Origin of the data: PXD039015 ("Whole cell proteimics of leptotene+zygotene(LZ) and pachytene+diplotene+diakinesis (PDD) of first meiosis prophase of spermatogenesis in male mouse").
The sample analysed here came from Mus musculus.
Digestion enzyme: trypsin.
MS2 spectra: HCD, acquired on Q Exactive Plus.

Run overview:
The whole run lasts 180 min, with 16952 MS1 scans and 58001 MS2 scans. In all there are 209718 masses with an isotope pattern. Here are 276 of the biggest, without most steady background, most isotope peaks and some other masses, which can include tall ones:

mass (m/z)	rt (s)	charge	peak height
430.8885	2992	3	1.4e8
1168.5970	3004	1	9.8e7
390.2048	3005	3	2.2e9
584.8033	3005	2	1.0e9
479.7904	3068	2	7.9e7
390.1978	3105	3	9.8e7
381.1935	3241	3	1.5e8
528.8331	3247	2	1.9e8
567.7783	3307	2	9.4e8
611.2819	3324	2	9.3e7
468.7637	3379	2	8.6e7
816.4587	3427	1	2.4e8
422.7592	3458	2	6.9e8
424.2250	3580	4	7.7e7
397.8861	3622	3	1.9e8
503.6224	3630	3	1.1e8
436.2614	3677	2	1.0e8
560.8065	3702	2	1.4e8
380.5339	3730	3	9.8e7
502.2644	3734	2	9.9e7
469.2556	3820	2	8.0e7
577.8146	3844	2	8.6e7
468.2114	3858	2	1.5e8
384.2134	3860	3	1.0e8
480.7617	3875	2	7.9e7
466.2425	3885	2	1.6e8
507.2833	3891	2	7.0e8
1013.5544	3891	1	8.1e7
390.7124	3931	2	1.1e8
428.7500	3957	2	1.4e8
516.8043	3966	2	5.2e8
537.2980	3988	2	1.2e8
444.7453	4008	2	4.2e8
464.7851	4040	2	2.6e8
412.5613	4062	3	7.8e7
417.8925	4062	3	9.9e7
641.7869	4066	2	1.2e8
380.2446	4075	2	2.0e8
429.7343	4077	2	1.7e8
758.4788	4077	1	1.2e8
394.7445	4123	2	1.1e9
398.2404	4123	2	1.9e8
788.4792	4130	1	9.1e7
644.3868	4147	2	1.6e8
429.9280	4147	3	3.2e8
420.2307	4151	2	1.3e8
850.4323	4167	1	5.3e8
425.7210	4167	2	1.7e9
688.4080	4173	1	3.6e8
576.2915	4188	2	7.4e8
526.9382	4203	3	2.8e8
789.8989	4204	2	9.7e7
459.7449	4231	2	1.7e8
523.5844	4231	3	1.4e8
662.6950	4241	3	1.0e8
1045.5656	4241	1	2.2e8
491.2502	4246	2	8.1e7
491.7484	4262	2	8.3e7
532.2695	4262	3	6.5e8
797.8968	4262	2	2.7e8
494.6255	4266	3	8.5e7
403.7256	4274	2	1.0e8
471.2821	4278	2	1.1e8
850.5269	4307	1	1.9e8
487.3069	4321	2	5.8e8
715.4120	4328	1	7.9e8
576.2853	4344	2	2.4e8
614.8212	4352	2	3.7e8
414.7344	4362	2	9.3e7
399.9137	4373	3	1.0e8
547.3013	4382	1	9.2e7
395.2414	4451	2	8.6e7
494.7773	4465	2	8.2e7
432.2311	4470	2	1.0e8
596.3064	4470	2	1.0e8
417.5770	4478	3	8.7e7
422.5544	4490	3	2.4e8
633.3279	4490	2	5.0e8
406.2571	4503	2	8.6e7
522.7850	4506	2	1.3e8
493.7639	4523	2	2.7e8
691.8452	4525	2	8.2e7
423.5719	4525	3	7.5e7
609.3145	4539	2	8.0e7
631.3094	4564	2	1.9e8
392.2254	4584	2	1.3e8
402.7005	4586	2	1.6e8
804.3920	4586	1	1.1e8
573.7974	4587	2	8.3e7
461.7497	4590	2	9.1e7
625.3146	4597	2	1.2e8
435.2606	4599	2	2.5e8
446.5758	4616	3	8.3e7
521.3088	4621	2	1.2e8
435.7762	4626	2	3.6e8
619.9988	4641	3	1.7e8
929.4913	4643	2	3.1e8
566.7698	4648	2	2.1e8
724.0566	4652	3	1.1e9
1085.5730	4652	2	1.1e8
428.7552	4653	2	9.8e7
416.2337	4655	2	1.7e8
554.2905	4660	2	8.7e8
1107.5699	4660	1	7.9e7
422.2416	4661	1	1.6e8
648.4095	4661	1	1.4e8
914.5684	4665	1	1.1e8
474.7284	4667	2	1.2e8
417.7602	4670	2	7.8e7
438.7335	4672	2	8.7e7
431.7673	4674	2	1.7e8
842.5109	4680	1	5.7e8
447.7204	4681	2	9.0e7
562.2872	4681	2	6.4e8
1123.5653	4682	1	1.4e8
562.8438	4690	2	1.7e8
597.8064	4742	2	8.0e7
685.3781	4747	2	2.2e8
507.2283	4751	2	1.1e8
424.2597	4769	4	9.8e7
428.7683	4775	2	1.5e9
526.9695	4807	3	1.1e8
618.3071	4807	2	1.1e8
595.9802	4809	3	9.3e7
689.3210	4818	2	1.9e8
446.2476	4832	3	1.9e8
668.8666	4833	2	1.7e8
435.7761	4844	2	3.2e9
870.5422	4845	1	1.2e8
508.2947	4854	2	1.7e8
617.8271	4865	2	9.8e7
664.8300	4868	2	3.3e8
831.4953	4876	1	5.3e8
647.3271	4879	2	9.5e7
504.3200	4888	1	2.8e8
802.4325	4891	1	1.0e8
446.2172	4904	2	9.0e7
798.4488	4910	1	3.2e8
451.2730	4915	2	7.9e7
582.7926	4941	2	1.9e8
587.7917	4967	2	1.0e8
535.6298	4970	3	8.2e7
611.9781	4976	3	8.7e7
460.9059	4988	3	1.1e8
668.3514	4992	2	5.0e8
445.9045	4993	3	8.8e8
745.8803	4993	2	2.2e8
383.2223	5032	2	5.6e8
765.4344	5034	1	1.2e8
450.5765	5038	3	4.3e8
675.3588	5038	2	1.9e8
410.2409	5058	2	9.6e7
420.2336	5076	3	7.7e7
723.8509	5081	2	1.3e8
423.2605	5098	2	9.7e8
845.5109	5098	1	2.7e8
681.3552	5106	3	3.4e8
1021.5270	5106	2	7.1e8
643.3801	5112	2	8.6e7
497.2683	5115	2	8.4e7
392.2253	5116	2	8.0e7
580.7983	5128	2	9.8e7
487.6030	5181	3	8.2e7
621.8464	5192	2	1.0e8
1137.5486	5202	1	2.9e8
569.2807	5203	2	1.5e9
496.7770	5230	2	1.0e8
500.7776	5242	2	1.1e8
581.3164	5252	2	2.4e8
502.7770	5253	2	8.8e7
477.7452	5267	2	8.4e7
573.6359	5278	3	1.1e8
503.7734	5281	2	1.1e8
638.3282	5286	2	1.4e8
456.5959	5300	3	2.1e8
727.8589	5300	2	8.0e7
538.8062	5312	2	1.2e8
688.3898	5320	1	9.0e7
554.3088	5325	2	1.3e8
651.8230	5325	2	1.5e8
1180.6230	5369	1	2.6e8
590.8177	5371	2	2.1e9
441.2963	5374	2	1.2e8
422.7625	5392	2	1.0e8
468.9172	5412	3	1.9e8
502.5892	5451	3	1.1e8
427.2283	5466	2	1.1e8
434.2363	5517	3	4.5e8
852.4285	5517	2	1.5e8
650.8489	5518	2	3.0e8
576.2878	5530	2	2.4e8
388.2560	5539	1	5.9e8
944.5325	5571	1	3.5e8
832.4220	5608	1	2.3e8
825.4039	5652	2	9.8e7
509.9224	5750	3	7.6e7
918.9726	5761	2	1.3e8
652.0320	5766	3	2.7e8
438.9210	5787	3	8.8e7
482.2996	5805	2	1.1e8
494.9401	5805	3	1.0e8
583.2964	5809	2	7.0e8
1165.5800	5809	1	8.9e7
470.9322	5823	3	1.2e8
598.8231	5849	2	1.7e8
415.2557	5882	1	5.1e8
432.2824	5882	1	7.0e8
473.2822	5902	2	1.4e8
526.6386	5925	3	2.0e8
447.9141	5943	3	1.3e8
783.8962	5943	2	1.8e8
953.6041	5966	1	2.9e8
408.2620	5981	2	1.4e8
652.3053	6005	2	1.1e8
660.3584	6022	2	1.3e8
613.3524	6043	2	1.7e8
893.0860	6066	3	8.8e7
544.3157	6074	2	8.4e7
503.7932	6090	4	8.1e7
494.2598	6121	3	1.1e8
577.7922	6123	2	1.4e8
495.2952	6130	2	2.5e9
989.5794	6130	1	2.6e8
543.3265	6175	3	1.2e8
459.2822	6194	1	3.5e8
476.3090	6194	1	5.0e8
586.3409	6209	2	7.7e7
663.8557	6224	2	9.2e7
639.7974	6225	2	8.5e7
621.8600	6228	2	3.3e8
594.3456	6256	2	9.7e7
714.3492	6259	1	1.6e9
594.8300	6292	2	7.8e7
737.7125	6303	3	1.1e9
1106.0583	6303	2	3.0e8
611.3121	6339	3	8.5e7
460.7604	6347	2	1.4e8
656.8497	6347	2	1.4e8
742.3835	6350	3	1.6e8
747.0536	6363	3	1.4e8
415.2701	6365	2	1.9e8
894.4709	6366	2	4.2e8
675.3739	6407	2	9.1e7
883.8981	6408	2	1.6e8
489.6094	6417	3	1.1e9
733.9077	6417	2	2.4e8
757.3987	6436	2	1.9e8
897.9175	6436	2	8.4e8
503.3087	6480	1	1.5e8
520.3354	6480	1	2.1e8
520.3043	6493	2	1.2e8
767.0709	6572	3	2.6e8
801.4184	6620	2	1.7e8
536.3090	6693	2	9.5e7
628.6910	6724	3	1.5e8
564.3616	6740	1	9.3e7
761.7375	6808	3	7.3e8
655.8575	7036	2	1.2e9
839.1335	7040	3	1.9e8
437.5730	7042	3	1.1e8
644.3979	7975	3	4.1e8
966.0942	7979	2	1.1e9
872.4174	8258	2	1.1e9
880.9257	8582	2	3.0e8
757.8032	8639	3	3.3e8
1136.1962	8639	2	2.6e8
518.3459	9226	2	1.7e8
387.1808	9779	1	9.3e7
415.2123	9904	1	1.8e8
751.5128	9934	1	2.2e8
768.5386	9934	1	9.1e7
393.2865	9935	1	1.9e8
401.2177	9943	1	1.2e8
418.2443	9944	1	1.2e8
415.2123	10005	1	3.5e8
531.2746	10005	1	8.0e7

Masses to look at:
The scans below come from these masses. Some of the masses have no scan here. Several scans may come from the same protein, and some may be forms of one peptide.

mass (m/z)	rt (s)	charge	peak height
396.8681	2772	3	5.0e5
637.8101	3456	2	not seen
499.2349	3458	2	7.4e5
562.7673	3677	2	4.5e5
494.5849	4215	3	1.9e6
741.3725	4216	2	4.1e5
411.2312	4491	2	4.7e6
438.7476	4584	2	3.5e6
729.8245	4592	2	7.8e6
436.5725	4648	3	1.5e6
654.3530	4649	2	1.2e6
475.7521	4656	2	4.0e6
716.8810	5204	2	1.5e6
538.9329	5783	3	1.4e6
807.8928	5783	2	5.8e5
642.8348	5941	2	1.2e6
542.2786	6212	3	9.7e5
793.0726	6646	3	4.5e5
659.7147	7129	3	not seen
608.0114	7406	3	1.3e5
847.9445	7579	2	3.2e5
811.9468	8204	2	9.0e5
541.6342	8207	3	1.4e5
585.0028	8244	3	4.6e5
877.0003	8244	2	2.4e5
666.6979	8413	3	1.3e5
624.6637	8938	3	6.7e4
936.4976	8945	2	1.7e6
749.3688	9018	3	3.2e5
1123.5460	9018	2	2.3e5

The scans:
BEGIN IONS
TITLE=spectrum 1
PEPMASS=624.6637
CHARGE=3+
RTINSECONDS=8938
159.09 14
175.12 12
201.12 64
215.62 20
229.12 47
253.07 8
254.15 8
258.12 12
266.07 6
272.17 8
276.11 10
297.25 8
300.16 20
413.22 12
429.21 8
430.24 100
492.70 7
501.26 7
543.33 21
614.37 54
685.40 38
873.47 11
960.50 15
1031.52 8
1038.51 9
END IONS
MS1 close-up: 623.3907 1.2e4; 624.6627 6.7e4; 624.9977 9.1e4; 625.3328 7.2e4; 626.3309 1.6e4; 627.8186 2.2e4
Peak assignments: 175.12 (y1 +R), 430.24 (y4 +PGT), 215.62 (y4^2), 543.33 (y5 +L), 272.17 (y5^2), 614.37 (y6 +A), 685.40 (y7 +A), 873.47 (y9 +GM), 960.50 (y10 +S), 1031.52 (y11 +A), 229.12 (b2 +DL), 300.16 (b3 +A), 413.22 (y4-NH3), 1038.51 (b10-H2O), 201.12 (a2), 258.12 (internal AW), 429.21 (internal WEL), 159.09 (imm. W)
Peptide: DLAWELLASGMAALPGTR (99%)
Protein: Pleckstrin homology domain containing, family G (with RhoGef domain) member 4 (Plekhg4, A0A1L1SU27)

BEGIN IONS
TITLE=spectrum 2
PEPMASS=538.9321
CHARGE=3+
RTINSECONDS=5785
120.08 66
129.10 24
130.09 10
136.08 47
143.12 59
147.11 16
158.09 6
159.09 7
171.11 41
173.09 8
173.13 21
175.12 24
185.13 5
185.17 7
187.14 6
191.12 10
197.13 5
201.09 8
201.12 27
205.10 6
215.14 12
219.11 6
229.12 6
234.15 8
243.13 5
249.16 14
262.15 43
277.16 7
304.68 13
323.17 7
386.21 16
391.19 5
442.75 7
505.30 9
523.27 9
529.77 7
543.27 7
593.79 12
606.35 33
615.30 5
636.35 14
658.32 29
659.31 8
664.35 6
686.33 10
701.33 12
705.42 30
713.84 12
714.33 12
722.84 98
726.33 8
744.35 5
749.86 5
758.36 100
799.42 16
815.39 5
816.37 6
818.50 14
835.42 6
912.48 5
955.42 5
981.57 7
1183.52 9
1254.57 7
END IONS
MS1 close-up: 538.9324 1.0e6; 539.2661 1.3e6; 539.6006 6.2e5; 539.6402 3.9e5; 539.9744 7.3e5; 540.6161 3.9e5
Peak assignments: 175.12 (y1 +R), 262.15 (y2 +S), 391.19 (y3 +E), 701.33 (y5 +YF), 543.27 (y8^2 +IRD), 593.79 (y9^2 +T), 658.32 (y10^2 +E), 722.84 (y11^2 +E), 758.36 (y12^2 +A), 171.11 (b2 +VA), 158.09 (y1-NH3), 955.42 (y7-NH3), 713.84 (y11-H2O^2), 714.33 (y11-NH3^2), 143.12 (a2), 173.09 (internal AE-CO), 187.14 (internal TI-CO), 197.13 (internal TI-H2O), 201.09 (internal AE), 215.14 (internal TI), 120.08 (imm. F), 136.08 (imm. Y)
Peptide: VAEETIRDYFESR (99%)
Protein: M-phase phosphoprotein 8 (Mphosph8, Q3TYA6)
Likely also present: HKDAAIYLVTSLASK/3 at m/z 539.64, with 147.11 (y1), 234.15 (y2), 505.30 (y5), 606.35 (y6), 636.35 (b6), 705.42 (y7), 818.50 (y8), 981.57 (y9)

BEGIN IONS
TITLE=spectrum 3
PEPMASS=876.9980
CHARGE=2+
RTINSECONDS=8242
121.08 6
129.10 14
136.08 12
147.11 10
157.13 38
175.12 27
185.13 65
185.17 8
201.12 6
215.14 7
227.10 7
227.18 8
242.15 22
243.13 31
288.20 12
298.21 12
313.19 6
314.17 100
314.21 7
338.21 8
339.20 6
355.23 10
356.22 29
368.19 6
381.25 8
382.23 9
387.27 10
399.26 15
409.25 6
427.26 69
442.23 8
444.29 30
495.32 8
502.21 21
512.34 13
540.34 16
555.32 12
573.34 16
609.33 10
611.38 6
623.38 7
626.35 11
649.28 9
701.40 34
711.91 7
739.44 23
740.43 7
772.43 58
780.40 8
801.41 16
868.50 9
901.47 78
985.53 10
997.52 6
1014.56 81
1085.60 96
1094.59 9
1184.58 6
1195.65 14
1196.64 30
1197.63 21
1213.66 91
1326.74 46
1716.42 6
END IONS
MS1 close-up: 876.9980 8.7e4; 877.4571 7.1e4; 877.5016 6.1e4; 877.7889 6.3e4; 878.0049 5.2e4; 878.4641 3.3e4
Peak assignments: 175.12 (y1 +R), 288.20 (y2 +L), 387.27 (y3 +V), 444.29 (y4 +G), 573.34 (y5 +E), 701.40 (y6 +Q), 772.43 (y7 +A), 901.47 (y8 +E), 1014.56 (y9 +L), 1085.60 (y10 +A), 1213.66 (y11 +Q), 1326.74 (y12 +L), 185.13 (b2 +AL), 314.17 (b3 +E), 427.26 (b4 +L), 540.34 (b5 +L), 739.44 (b7 +QA), 442.23 (y8-H2O^2), 997.52 (y9-NH3), 1195.65 (y11-H2O), 409.25 (b4-H2O), 157.13 (a2), 399.26 (a4), 512.34 (a5), 215.14 (internal LE-CO), 227.18 (internal LL), 242.15 (internal LQ), 243.13 (internal LE), 313.19 (internal LQA), 338.21 (internal LEL-H2O), 355.23 (internal LLQ), 356.22 (internal LEL)
Peptide: ALELLQALEAQEGVLR (99%)
Protein: Pleckstrin homology domain containing, family G (with RhoGef domain) member 4 (Plekhg4, A0A1L1SU27)

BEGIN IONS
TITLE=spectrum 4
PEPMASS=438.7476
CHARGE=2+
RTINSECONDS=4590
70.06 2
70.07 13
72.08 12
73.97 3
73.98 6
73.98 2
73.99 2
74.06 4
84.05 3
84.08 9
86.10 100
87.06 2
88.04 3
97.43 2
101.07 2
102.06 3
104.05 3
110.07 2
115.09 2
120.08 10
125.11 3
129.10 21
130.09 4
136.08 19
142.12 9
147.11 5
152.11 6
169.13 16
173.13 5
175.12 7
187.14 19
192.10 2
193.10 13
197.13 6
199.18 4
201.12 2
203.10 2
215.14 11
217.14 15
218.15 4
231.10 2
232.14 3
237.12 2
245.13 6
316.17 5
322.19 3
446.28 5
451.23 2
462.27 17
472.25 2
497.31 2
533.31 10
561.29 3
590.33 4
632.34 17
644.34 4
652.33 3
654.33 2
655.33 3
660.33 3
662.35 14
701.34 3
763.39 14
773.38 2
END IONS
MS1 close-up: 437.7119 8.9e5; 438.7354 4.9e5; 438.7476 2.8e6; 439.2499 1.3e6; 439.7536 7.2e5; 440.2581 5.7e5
Peak assignments: 147.11 (y1 +K), 218.15 (y2 +A), 462.27 (y4 +PF), 533.31 (y5 +A), 662.35 (y6 +E), 763.39 (y7 +T), 215.14 (b2 +LT), 129.10 (y1-H2O), 130.09 (y1-NH3), 201.12 (y2-NH3), 644.34 (y6-H2O), 197.13 (b2-H2O), 187.14 (a2), 203.10 (internal TE-CO), 231.10 (internal TE), 245.13 (internal PF), 316.17 (internal APF), 70.07 (imm. P), 74.06 (imm. T), 84.05 (imm. E-H2O), 84.08 (imm. K-NH3), 86.10 (imm. L/I), 102.06 (imm. E), 120.08 (imm. F)
Peptide: LTEAPFAK (99%)
Protein: M-phase phosphoprotein 8 (Mphosph8, Q3TYA6)

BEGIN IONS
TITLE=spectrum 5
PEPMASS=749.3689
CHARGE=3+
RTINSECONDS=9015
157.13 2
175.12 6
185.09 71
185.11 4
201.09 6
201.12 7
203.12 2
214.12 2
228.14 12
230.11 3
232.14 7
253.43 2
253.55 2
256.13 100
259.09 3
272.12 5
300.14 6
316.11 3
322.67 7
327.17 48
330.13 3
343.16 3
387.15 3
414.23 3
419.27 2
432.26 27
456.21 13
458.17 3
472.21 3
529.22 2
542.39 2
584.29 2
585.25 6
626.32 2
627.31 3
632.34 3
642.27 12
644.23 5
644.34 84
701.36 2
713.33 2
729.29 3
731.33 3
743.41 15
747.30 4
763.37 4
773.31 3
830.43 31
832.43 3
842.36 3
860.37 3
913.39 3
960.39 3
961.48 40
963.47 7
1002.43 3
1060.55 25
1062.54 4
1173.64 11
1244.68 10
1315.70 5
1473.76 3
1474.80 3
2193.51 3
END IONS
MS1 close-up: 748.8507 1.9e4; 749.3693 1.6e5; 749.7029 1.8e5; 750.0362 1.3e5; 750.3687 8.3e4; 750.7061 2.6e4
Peak assignments: 175.12 (y1 +R), 232.14 (y2 +G), 432.26 (y4 +SI), 644.34 (y6 +PD), 322.67 (y6^2), 743.41 (y7 +V), 830.43 (y8 +S), 961.48 (y9 +M), 1060.55 (y10 +V), 1173.64 (y11 +L), 1315.70 (y13 +AA), 185.09 (b2 +[Acetyl]-AA), 256.13 (b3 +A), 327.17 (b4 +A), 456.21 (b5 +E), 585.25 (b6 +E), 642.27 (b7 +G), 773.31 (b8 +M), 1002.43 (b11 +SAA), 626.32 (y6-H2O), 627.31 (y6-NH3), 228.14 (a3), 201.09 (internal AE), 201.12 (internal SI), 214.12 (internal AAA), 230.11 (internal SAA), 259.09 (internal EE), 272.12 (internal AAE), 316.11 (internal EEG), 330.13 (internal AEE), 343.16 (internal AAAE), 387.15 (internal AEEG)
Peptide: [Acetyl]-AAAAEEGMSAAALVMSVPDSIGR (99%)
Protein: M-phase phosphoprotein 8 (Mphosph8, Q3TYA6)

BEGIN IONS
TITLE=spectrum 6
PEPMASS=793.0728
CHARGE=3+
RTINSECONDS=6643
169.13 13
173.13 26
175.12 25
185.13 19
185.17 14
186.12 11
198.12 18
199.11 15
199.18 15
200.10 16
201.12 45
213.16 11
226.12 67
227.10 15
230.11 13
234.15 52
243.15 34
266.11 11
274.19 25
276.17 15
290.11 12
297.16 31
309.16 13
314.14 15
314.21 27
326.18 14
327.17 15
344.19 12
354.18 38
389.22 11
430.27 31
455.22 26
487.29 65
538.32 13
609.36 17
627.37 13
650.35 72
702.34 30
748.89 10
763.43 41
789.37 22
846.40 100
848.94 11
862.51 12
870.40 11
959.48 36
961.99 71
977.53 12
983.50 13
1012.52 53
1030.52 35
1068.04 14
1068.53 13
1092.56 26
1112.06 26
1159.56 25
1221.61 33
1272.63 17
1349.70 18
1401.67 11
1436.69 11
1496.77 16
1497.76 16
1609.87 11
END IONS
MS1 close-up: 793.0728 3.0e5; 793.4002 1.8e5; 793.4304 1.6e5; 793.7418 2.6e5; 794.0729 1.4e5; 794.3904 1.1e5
Peak assignments: 234.15 (y2 +SK), 430.27 (y4 +PV), 487.29 (y5 +G), 650.35 (y6 +Y), 763.43 (y7 +L), 862.51 (y8 +V), 977.53 (y9 +D), 1092.56 (y10 +D), 1221.61 (y11 +E), 1349.70 (y12 +K), 1496.77 (y13 +F), 748.89 (y13^2), 1609.87 (y14 +L), 848.94 (y15^2 +S), 961.99 (y17^2 +PE), 1012.52 (y18^2 +T), 1112.06 (y20^2 +AQ), 226.12 (b3 +GPA), 354.18 (b4 +Q), 455.22 (b5 +T), 1068.04 (y19-NH3^2), 198.12 (a3), 326.18 (a4), 173.13 (internal SL-CO), 185.17 (internal VL-CO), 199.11 (internal TP), 200.10 (internal AQ), 201.12 (internal SL), 213.16 (internal VL), 227.10 (internal PE), 230.11 (internal QT), 276.17 (internal FK), 297.16 (internal PAQ), 309.16 (internal QTP-H2O), 314.14 (internal PES), 327.17 (internal QTP)
Peptide: GPAQTPESLFKEDDVLYGPVSK (99%)
Protein: Mitochondrial genome maintenance exonuclease 1 (Mgme1, Q9CXC3)

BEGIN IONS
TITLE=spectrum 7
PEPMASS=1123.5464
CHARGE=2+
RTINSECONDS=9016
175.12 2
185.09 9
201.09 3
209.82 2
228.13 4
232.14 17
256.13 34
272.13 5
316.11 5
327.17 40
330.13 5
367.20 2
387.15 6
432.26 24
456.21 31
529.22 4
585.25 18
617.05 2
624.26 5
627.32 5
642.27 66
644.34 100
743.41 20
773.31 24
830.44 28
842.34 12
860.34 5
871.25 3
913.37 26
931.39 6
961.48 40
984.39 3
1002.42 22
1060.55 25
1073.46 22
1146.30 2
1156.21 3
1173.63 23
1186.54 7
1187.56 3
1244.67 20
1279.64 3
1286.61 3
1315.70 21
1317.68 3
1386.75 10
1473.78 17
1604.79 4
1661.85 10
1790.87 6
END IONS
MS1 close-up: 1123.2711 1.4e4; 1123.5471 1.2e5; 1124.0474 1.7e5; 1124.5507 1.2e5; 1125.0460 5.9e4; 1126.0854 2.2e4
The same neutral mass as scan 5, at another charge and at about the same time. The peaks in common include scan 5's y4, y6, y7, y8, y9, y10, y11 and y13.
Peak assignments: 175.12 (y1 +R), 232.14 (y2 +G), 432.26 (y4 +SI), 644.34 (y6 +PD), 743.41 (y7 +V), 830.44 (y8 +S), 961.48 (y9 +M), 1060.55 (y10 +V), 1173.63 (y11 +L), 1244.67 (y12 +A), 1315.70 (y13 +A), 1386.75 (y14 +A), 1473.78 (y15 +S), 1661.85 (y17 +GM), 1790.87 (y18 +E), 185.09 (b2 +[Acetyl]-AA), 256.13 (b3 +A), 327.17 (b4 +A), 456.21 (b5 +E), 585.25 (b6 +E), 642.27 (b7 +G), 773.31 (b8 +M), 860.34 (b9 +S), 931.39 (b10 +A), 1002.42 (b11 +A), 1073.46 (b12 +A), 1186.54 (b13 +L), 627.32 (y6-NH3), 624.26 (b7-H2O), 842.34 (b9-H2O), 913.37 (b10-H2O), 228.13 (a3), 201.09 (internal AE), 272.13 (internal AAE), 316.11 (internal EEG), 330.13 (internal AEE), 387.15 (internal AEEG)
Peptide: [Acetyl]-AAAAEEGMSAAALVMSVPDSIGR (99%)
Protein: M-phase phosphoprotein 8 (Mphosph8, Q3TYA6)

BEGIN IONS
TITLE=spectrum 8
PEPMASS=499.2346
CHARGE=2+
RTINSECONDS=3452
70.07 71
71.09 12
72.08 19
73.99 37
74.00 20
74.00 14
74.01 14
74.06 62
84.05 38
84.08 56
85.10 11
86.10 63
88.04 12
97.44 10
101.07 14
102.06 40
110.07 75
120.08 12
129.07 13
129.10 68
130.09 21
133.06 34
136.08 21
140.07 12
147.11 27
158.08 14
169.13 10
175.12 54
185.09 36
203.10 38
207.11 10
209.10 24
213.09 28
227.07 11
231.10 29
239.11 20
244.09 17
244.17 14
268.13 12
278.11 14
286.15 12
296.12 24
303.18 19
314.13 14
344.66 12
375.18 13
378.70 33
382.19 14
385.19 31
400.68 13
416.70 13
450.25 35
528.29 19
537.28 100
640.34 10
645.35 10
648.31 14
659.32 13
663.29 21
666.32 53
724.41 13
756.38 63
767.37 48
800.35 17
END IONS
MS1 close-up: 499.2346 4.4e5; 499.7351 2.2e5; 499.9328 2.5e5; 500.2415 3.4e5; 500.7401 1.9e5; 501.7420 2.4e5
Peak assignments: 175.12 (y1 +R), 303.18 (y2 +Q), 450.25 (y3 +F), 537.28 (y4 +S), 666.32 (y5 +E), 767.37 (y6 +T), 231.10 (b2 +ET), 286.15 (y2-NH3), 648.31 (y5-H2O), 375.18 (y6-H2O^2), 213.09 (b2-H2O), 314.13 (b3-H2O), 102.06 (a1), 203.10 (a2), 74.06 (imm. T), 84.05 (imm. E-H2O), 101.07 (imm. Q), 120.08 (imm. F)
Peptide: ETTESFQR (99%)
Protein: Di-N-acetylchitobiase (Ctbs, Q8R242)

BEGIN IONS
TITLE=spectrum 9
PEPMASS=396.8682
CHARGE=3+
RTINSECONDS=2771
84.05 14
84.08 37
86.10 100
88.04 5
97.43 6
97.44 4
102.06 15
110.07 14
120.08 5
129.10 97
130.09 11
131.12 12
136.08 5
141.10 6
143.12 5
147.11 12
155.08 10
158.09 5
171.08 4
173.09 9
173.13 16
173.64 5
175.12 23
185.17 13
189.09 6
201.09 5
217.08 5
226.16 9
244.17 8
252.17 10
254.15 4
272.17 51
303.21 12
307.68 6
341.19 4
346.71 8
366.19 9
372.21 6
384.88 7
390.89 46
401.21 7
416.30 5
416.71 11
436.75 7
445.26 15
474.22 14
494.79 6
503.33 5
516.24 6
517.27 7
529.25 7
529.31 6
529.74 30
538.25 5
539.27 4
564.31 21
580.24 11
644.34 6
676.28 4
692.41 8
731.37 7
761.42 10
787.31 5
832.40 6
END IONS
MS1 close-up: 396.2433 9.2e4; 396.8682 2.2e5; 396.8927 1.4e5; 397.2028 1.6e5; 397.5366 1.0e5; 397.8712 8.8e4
Peak assignments: 175.12 (y1 +R), 272.17 (y2 +P), 401.21 (y3 +E), 529.31 (y4 +K), 644.34 (y5 +D), 731.37 (y6 +S), 366.19 (y6^2), 832.40 (y7 +T), 416.71 (y7^2), 474.22 (y8^2 +D), 538.25 (y9^2 +Q), 158.09 (y1-NH3), 529.25 (y9-H2O^2), 529.74 (y9-NH3^2), 84.05 (imm. E-H2O), 84.08 (imm. K-NH3), 86.10 (imm. L/I), 88.04 (imm. D), 102.06 (imm. E)
Peptide: LQDTSDKEPR (99%)
Protein: UPF3 regulator of nonsense transcripts homolog A (Yeast) (Upf3a, Q3ULJ3)

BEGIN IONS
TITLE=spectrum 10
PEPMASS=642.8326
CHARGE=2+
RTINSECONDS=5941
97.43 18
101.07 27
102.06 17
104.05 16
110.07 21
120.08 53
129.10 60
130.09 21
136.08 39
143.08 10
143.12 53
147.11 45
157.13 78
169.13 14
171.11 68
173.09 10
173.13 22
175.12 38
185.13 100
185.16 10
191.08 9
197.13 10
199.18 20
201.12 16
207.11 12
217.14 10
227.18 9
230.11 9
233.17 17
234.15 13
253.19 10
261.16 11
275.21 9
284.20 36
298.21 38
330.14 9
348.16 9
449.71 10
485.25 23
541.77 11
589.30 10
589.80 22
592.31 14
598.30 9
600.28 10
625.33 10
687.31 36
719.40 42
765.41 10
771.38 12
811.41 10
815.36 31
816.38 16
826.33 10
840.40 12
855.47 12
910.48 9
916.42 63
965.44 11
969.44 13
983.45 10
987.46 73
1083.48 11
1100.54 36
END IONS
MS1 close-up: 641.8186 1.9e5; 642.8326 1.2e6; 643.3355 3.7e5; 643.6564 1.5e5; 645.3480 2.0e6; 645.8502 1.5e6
Peak assignments: 175.12 (y1 +R), 485.25 (y3 +YF), 600.28 (y4 +D), 687.31 (y5 +S), 815.36 (y6 +Q), 916.42 (y7 +T), 987.46 (y8 +A), 1100.54 (y9 +L), 185.13 (b2 +AL), 298.21 (b3 +L), 449.71 (y7-H2O^2), 969.44 (y8-H2O), 541.77 (y9-H2O^2), 157.13 (a2), 173.09 (internal AT), 199.18 (internal LL-CO), 227.18 (internal LL), 230.11 (internal TQ), 101.07 (imm. Q), 120.08 (imm. F), 136.08 (imm. Y)
Peptide: ALLATQSDYFR (99%)
Protein: Kelch-like protein 15 (Klhl15, A2AAX3)

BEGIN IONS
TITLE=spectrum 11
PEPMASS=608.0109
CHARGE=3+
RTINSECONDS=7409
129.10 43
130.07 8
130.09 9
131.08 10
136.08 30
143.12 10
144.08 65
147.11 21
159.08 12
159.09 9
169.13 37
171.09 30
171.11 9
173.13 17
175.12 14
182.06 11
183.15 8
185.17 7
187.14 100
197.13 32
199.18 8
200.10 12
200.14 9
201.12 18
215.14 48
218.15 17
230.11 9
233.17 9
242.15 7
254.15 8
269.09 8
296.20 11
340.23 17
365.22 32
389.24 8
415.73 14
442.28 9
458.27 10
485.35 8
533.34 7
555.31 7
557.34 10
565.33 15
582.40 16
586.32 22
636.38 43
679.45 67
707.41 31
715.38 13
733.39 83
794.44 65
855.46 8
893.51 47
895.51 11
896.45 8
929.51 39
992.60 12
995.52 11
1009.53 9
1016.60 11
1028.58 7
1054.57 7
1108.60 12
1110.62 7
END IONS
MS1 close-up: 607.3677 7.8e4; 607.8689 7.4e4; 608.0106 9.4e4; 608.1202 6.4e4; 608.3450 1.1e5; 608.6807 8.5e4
Peak assignments: 147.11 (y1 +K), 218.15 (y2 +A), 365.22 (y3 +F), 565.33 (y5 +SI), 636.38 (y6 +A), 707.41 (y7 +A), 794.44 (y8 +S), 893.51 (y9 +V), 200.14 (b2 +AK), 586.32 (b6), 733.39 (b7 +F), 415.73 (b8^2 +P), 929.51 (b9 +V), 1028.58 (b10 +V), 129.10 (y1-H2O), 130.09 (y1-NH3), 201.12 (y2-NH3), 254.15 (b3-NH3), 715.38 (b7-H2O), 230.11 (internal SAA), 296.20 (internal PVV)
Peptide: AKADSLFPVVSAASIFAK (99%)
Protein: Ribonuclease H2 subunit A (Rnaseh2a, Q9CWY8)

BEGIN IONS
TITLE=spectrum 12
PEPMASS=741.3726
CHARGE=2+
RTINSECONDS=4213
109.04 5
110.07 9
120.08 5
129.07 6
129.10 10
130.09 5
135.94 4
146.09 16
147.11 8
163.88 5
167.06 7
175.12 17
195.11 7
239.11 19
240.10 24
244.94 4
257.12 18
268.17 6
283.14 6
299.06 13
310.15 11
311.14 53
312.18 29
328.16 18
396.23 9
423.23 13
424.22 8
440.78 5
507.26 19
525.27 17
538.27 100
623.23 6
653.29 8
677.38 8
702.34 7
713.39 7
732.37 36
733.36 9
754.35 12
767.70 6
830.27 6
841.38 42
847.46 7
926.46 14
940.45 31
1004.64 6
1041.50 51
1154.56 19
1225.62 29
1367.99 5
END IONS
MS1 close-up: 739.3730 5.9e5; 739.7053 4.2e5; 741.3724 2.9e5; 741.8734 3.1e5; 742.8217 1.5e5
Peak assignments: 175.12 (y1 +R), 312.18 (y2 +H), 538.27 (y4 +PE), 653.29 (y5 +D), 754.35 (y6 +T), 841.38 (y7 +S), 940.45 (y8 +V), 1041.50 (y9 +T), 1225.62 (y11 +AL), 257.12 (b2 +QQ), 328.16 (b3 +A), 239.11 (b2-H2O), 240.10 (b2-NH3), 310.15 (b3-H2O), 311.14 (b3-NH3), 423.23 (b4-H2O), 424.22 (b4-NH3), 525.27 (b5-NH3), 926.46 (b9-H2O), 732.37 (precursor-H2O^2), 110.07 (imm. H)
Peptide: QQALTVSTDPEHR (99%)
Protein: Coatomer subunit beta' (Copb2, O55029)

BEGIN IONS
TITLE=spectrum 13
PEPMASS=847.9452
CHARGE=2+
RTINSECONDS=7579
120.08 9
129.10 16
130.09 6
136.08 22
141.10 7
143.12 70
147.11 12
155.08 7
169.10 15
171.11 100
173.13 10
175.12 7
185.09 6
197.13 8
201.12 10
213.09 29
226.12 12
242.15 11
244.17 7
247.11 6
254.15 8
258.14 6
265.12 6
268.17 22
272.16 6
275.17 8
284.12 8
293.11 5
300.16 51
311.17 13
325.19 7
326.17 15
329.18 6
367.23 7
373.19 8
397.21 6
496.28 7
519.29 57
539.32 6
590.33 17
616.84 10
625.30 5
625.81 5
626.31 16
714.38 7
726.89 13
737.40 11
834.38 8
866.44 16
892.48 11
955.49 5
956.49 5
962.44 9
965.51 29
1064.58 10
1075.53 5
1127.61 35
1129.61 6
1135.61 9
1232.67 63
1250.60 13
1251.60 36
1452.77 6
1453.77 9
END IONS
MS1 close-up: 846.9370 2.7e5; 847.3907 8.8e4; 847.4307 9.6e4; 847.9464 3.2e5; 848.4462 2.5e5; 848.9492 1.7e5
Peak assignments: 147.11 (y1 +K), 275.17 (y2 +Q), 519.29 (y4 +PF), 590.33 (y5 +A), 737.40 (y6 +F), 866.44 (y7 +E), 965.51 (y8 +V), 1064.58 (y9 +V), 1135.61 (y10 +A), 1232.67 (y11 +P), 616.84 (y11^2), 171.11 (b2 +GL), 300.16 (b3 +E), 129.10 (y1-H2O), 130.09 (y1-NH3), 258.14 (y2-NH3), 143.12 (a2), 272.16 (a3), 141.10 (internal PA-CO), 169.10 (internal PA), 265.12 (internal EY-CO), 268.17 (internal PAV), 293.11 (internal EY), 367.23 (internal PAVV), 373.19 (internal PFQ), 496.28 (internal PAVVE), 120.08 (imm. F), 136.08 (imm. Y)
Peptide: GLEYPAVVEFAPFQK (99%)
Protein: UPF3 regulator of nonsense transcripts homolog A (Yeast) (Upf3a, Q3ULJ3)

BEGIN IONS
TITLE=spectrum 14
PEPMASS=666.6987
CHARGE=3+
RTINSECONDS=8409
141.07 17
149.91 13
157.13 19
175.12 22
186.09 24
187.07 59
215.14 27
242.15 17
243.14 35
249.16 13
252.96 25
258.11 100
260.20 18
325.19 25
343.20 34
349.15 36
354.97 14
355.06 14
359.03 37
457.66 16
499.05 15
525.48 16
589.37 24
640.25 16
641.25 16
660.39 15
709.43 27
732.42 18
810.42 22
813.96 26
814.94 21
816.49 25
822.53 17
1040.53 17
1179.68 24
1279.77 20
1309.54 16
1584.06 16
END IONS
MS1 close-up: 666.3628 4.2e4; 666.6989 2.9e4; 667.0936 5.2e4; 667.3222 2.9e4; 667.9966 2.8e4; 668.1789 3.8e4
Peak assignments: 260.20 (y2 +LK), 709.43 (y6), 822.53 (y7 +L), 1179.68 (y10 +DEL), 732.42 (y13^2 +GQV), 813.96 (y14^2 +Y), 187.07 (b2 +AD), 258.11 (b3 +A), 349.15 (internal YGQ)
Peptide: ADALYGQVDELLHQLALK isolated at M+1 (90%)
Protein: Pleckstrin homology domain containing, family G (with RhoGef domain) member 4 (Plekhg4, A0A1L1SU27)

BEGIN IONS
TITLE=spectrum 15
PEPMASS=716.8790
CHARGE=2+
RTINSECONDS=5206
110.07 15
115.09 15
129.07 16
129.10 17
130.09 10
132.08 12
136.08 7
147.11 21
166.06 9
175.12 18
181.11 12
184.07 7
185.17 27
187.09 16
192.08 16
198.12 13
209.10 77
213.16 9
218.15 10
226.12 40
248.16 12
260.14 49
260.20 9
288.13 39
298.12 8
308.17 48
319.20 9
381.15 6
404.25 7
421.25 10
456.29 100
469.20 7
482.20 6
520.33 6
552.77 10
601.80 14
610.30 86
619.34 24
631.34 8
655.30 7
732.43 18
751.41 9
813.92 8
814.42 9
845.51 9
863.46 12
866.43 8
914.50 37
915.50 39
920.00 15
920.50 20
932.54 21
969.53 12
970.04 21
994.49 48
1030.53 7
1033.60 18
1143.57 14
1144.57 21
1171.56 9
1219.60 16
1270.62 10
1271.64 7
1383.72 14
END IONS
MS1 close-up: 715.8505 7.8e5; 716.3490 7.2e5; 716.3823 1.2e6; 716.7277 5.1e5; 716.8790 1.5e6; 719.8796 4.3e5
Peak assignments: 147.11 (y1 +K), 248.16 (y2 +T), 319.20 (y3 +A), 751.41 (y7), 866.43 (y8 +D), 994.49 (y10 +GA), 1219.60 (y12 +PQ), 610.30 (y12^2), 213.16 (b2 +VI), 129.10 (y1-H2O), 130.09 (y1-NH3), 552.77 (y11-H2O^2), 601.80 (y12-NH3^2), 185.17 (a2), 469.20 (internal PQGAD)
Peptide: VIPQGADSTMLATK isolated at M+1 (85%)
Likely also present: AHVIVMAATNRPNSIDPALR/3 at m/z 716.06, with 175.12 (y1), 209.10 (b2), 308.17 (b3), 421.25 (b4), 456.29 (y4), 520.33 (b5)

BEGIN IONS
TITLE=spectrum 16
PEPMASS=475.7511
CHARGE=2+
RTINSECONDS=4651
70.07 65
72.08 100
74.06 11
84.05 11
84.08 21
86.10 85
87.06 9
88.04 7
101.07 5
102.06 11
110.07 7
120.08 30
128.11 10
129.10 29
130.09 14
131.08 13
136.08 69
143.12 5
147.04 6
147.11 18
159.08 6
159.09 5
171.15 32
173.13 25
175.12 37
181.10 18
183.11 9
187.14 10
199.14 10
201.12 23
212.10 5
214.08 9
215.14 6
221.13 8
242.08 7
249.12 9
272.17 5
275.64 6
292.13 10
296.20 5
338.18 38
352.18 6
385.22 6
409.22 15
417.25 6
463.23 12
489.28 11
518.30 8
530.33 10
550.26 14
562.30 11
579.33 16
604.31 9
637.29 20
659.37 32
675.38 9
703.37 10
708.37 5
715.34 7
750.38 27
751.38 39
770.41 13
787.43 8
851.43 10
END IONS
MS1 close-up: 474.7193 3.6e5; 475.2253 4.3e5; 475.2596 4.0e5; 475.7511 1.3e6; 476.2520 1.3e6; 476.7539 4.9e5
Peak assignments: 175.12 (y1 +R), 338.18 (y2 +Y), 550.26 (y4 +PD), 275.64 (y4^2), 637.29 (y5 +S), 750.38 (y6 +L), 851.43 (y7 +T), 201.12 (b2 +VT), 183.11 (b2-H2O), 296.20 (b3-H2O), 173.13 (a2), 187.14 (internal TL-CO), 215.14 (internal TL), 70.07 (imm. P), 72.08 (imm. V), 74.06 (imm. T), 86.10 (imm. L/I), 88.04 (imm. D), 136.08 (imm. Y)
Peptide: VTLSPDYR (99%)
Protein: Pleckstrin homology domain containing, family G (with RhoGef domain) member 4 (Plekhg4, A0A1L1SU27)

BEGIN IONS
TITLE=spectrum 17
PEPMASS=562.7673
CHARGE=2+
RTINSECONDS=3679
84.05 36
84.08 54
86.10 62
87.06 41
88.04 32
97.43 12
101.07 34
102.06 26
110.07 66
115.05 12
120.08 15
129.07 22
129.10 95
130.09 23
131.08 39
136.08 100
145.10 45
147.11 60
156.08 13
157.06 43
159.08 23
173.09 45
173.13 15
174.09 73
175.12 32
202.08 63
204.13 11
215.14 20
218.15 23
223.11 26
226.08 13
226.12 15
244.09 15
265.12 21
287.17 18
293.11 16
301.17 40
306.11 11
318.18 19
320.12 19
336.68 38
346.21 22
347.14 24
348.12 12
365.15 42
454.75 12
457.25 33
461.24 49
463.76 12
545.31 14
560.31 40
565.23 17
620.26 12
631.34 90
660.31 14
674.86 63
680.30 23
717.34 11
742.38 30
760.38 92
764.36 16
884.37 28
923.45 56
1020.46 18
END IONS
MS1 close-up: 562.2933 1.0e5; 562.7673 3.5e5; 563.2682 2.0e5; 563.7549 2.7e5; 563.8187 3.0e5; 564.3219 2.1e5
Peak assignments: 147.11 (y1 +K), 218.15 (y2 +A), 346.21 (y3 +Q), 461.24 (y4 +D), 560.31 (y5 +V), 631.34 (y6 +A), 760.38 (y7 +E), 923.45 (y8 +Y), 202.08 (b2 +NS), 365.15 (b3 +Y), 565.23 (b5 +EA), 129.10 (y1-H2O), 130.09 (y1-NH3), 742.38 (y7-H2O), 347.14 (b3-H2O), 87.06 (a1), 174.09 (a2), 244.09 (internal DQ), 265.12 (internal YE-CO), 293.11 (internal YE), 84.05 (imm. E-H2O), 84.08 (imm. K-NH3), 88.04 (imm. D), 101.07 (imm. Q), 102.06 (imm. E), 136.08 (imm. Y)
Peptide: NSYEAVDQAK (99%)
Protein: Mitochondrial genome maintenance exonuclease 1 (Mgme1, Q9CXC3)

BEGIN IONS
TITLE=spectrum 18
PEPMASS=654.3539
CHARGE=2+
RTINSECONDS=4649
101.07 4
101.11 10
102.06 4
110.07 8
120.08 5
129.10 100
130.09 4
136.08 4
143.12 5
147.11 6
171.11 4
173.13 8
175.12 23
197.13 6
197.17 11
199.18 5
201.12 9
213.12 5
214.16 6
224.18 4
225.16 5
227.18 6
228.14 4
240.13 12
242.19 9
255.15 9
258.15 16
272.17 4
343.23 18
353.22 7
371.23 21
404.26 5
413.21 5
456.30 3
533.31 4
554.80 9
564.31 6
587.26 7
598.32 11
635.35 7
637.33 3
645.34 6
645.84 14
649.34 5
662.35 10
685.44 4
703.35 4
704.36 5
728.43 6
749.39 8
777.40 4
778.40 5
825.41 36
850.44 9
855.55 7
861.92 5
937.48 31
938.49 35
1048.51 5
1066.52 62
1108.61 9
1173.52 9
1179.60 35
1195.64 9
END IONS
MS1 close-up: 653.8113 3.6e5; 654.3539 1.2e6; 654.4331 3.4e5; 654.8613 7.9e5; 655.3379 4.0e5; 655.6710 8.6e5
Peak assignments: 175.12 (y1 +R), 564.31 (y4 +FLE), 635.35 (y5 +A), 749.39 (y6 +N), 850.44 (y7 +T), 937.48 (y8 +S), 1066.52 (y9 +E), 1179.60 (y10 +L), 242.19 (b2 +KL), 371.23 (b3 +E), 1048.51 (y9-H2O), 224.18 (b2-H2O), 225.16 (b2-NH3), 353.22 (b3-H2O), 101.11 (a1), 343.23 (a3), 645.34 (precursor-H2O^2), 645.84 (precursor-NH3^2), 102.06 (imm. E), 120.08 (imm. F)
Peptide: KLESTNAFLER (99%)
Protein: M-phase phosphoprotein 8 (Mphosph8, Q3TYA6)

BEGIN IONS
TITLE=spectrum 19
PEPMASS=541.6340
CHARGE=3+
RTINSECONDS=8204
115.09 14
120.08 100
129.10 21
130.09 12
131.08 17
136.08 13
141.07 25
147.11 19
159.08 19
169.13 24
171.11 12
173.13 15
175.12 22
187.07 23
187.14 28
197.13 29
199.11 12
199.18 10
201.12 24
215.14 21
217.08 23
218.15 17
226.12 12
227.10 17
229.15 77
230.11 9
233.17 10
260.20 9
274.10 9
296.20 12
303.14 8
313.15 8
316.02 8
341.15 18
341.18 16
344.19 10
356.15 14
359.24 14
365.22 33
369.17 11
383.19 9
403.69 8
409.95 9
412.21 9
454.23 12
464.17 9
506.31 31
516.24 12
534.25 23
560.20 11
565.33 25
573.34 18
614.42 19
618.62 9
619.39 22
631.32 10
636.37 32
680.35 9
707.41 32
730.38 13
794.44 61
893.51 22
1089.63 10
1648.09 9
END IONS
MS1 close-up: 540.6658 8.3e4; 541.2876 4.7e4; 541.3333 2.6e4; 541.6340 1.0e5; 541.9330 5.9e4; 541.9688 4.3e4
Relative to scan 11, this peptide measures about 199.13 Da lighter. Recurring here: that scan's y1, y2, y3, y5, y6, y7, y8 and y9. Shifted by that mass: that scan's b7 to 534.25 (b5 here), b9 to 730.38 (b7 here).
Peak assignments: 147.11 (y1 +K), 218.15 (y2 +A), 365.22 (y3 +F), 565.33 (y5 +SI), 636.37 (y6 +A), 707.41 (y7 +A), 794.44 (y8 +S), 893.51 (y9 +V), 1089.63 (y11 +PV), 187.07 (b2 +AD), 274.10 (b3 +S), 534.25 (b5 +LF), 631.32 (b6 +P), 730.38 (b7 +V), 129.10 (y1-H2O), 130.09 (y1-NH3), 201.12 (y2-NH3), 369.17 (b4-H2O), 516.24 (b5-H2O), 159.08 (a2), 169.13 (internal PV-CO), 197.13 (internal PV), 230.11 (internal SAA), 296.20 (internal PVV), 344.19 (internal FPV), 120.08 (imm. F)
Peptide: ADSLFPVVSAASIFAK (99%)
Protein: Ribonuclease H2 subunit A (Rnaseh2a, Q9CWY8)

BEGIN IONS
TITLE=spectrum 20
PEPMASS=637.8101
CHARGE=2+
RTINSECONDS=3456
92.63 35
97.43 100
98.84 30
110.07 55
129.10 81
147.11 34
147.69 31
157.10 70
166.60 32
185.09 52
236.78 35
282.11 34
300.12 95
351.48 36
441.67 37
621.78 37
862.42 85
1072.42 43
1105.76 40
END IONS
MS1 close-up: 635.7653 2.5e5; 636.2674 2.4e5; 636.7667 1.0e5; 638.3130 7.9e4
Peak assignments: 147.11 (y1 +K), 862.42 (y7), 185.09 (b2 +SP), 300.12 (b3 +D), 129.10 (y1-H2O), 282.11 (b3-H2O), 157.10 (a2)
Peptide: SPDLAEEEKEK (90%)
Protein: M-phase phosphoprotein 8 (Mphosph8, Q3TYA6)

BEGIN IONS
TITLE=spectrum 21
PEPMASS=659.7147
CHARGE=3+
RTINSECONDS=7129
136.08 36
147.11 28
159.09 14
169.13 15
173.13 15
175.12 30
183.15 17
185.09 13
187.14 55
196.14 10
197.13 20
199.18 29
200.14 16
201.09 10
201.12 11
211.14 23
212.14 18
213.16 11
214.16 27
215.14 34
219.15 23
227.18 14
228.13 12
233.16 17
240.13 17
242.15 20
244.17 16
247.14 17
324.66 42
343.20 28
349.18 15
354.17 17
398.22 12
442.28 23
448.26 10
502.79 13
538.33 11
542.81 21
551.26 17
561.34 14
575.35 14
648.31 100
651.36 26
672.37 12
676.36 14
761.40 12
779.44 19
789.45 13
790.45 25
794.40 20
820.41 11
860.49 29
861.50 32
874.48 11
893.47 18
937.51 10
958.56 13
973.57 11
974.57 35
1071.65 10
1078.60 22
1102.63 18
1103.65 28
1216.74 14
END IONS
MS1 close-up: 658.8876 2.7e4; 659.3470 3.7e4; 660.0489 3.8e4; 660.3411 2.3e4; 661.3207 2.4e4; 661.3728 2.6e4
Peak assignments: 175.12 (y1 +R), 551.26 (y5), 648.31 (y6 +P), 324.66 (y6^2), 761.40 (y7 +L), 874.48 (y8 +L), 211.14 (b2 +LP), 502.79 (b9^2), 1103.65 (b10 +V), 1216.74 (b11 +L), 183.15 (a2)
Peptide: LPLLLTHESVLLPGSTMR (90%)
Protein: Lon protease homolog 2, peroxisomal (Lonp2, Q9DBN5)

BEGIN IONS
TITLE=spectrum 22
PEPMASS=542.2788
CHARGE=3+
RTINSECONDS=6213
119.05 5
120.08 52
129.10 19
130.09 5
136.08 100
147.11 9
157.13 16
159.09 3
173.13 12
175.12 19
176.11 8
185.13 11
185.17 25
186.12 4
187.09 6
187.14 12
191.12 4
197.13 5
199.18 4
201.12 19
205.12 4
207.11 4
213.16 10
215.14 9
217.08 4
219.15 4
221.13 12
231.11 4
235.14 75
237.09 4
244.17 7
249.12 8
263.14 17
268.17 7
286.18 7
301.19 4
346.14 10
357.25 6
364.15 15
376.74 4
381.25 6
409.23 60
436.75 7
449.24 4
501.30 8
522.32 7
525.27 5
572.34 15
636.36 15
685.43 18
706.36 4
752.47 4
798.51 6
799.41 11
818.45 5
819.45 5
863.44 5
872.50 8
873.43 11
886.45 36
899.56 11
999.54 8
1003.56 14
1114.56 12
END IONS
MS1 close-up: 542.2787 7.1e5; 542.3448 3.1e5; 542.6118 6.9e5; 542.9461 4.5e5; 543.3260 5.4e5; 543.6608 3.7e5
Peak assignments: 175.12 (y1 +R), 409.23 (y3 +PH), 205.12 (y3^2), 522.32 (y4 +I), 636.36 (y5 +N), 886.45 (y7 +SY), 999.54 (y8 +I), 1114.56 (y9 +D), 263.14 (b2 +YV), 235.14 (a2), 173.13 (internal IS-CO), 201.12 (internal IS), 217.08 (internal TD), 221.13 (internal FT-CO), 231.11 (internal FT-H2O), 249.12 (internal FT), 346.14 (internal FTD-H2O), 364.15 (internal FTD), 120.08 (imm. F), 136.08 (imm. Y)
Peptide: YVFTDISYNIPHR (99%)
Protein: Small ribosomal subunit protein mS22 (Mrps22, Q9CXW2)
Likely also present: ALTLIAGSPLK/2 at m/z 542.34, with 147.11 (y1), 185.13 (b2), 286.18 (b3), 357.25 (y3), 501.30 (y5), 572.34 (y6), 685.43 (y7), 798.51 (y8), 899.56 (y9)

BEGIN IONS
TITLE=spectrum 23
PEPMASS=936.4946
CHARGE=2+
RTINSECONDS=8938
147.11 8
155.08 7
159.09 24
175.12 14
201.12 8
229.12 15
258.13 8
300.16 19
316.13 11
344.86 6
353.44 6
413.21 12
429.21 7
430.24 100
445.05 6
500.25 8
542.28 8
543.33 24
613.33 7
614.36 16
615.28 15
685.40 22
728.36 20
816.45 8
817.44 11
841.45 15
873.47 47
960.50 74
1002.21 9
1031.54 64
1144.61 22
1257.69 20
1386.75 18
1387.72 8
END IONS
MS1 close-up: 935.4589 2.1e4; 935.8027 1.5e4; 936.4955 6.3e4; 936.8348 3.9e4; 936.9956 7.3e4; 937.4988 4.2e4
The same neutral mass as scan 1, in a different charge state and at about the same time. Recurring here: scan 1's y1, y4, y5, y6, y7, y9, y10 and y11.
Peak assignments: 175.12 (y1 +R), 430.24 (y4 +PGT), 543.33 (y5 +L), 614.36 (y6 +A), 685.40 (y7 +A), 816.45 (y8 +M), 873.47 (y9 +G), 960.50 (y10 +S), 1031.54 (y11 +A), 1144.61 (y12 +L), 1257.69 (y13 +L), 1386.75 (y14 +E), 229.12 (b2 +DL), 300.16 (b3 +A), 615.28 (b5 +WE), 728.36 (b6 +L), 841.45 (b7 +L), 413.21 (y4-NH3), 201.12 (a2), 155.08 (internal PG), 258.13 (internal AW), 316.13 (internal WE), 429.21 (internal WEL), 500.25 (internal LAWE), 159.09 (imm. W)
Peptide: DLAWELLASGMAALPGTR (99%)
Protein: Pleckstrin homology domain containing, family G (with RhoGef domain) member 4 (Plekhg4, A0A1L1SU27)

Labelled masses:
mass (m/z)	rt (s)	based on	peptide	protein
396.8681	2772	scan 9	LQDTSDKEPR	Upf3a
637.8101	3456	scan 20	SPDLAEEEKEK	Mphosph8
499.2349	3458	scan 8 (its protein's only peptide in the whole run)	ETTESFQR	Ctbs (rests on one peptide)
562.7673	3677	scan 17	NSYEAVDQAK	Mgme1
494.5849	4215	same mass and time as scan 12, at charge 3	QQALTVSTDPEHR	Copb2
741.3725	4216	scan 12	QQALTVSTDPEHR	Copb2
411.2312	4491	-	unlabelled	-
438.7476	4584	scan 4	LTEAPFAK	Mphosph8
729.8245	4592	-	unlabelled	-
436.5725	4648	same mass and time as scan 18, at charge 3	KLESTNAFLER	Mphosph8
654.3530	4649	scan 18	KLESTNAFLER	Mphosph8
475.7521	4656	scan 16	VTLSPDYR	Plekhg4
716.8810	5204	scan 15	VIPQGADSTMLATK isolated at M+1	-
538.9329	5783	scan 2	VAEETIRDYFESR	Mphosph8
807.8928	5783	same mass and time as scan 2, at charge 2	VAEETIRDYFESR	Mphosph8
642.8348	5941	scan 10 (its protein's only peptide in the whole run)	ALLATQSDYFR	Klhl15 (rests on one peptide)
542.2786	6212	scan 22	YVFTDISYNIPHR	Mrps22
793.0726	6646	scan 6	GPAQTPESLFKEDDVLYGPVSK	Mgme1
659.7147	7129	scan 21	LPLLLTHESVLLPGSTMR	Lonp2
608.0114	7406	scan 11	AKADSLFPVVSAASIFAK	Rnaseh2a
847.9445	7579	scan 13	GLEYPAVVEFAPFQK	Upf3a
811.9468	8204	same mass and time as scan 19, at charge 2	ADSLFPVVSAASIFAK	Rnaseh2a
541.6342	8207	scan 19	ADSLFPVVSAASIFAK	Rnaseh2a
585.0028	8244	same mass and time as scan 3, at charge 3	ALELLQALEAQEGVLR	Plekhg4
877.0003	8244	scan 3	ALELLQALEAQEGVLR	Plekhg4
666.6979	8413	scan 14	ADALYGQVDELLHQLALK isolated at M+1	Plekhg4
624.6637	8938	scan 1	DLAWELLASGMAALPGTR	Plekhg4
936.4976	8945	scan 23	DLAWELLASGMAALPGTR	Plekhg4
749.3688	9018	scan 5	[Acetyl]-AAAAEEGMSAAALVMSVPDSIGR	Mphosph8
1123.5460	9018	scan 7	[Acetyl]-AAAAEEGMSAAALVMSVPDSIGR	Mphosph8

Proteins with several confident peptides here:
- Scans 1, 3, 14, 16 and 23: 4 peptides of Pleckstrin homology domain containing, family G (with RhoGef domain) member 4 (Plekhg4, A0A1L1SU27). These scans cover residues 212-229, 439-446, 452-469 and 476-491 of its 1217 residues.
- Scans 2, 4, 5, 7, 18 and 20: 5 peptides of M-phase phosphoprotein 8 (Mphosph8, Q3TYA6). These scans cover residues 2-24, 345-355, 400-410, 727-739 and 838-845 of its 858 residues.
- Scans 6 and 17: 2 peptides of Mitochondrial genome maintenance exonuclease 1 (Mgme1, Q9CXC3). These scans cover residues 40-49 and 61-82 of its 338 residues.
- Scans 9 and 13: 2 peptides of UPF3 regulator of nonsense transcripts homolog A (Yeast) (Upf3a, Q3ULJ3). These scans cover residues 139-153 and 325-334 of its 422 residues.
- Scans 11 and 19: 2 peptides of Ribonuclease H2 subunit A (Rnaseh2a, Q9CWY8). These scans cover residues 167-184 of its 301 residues.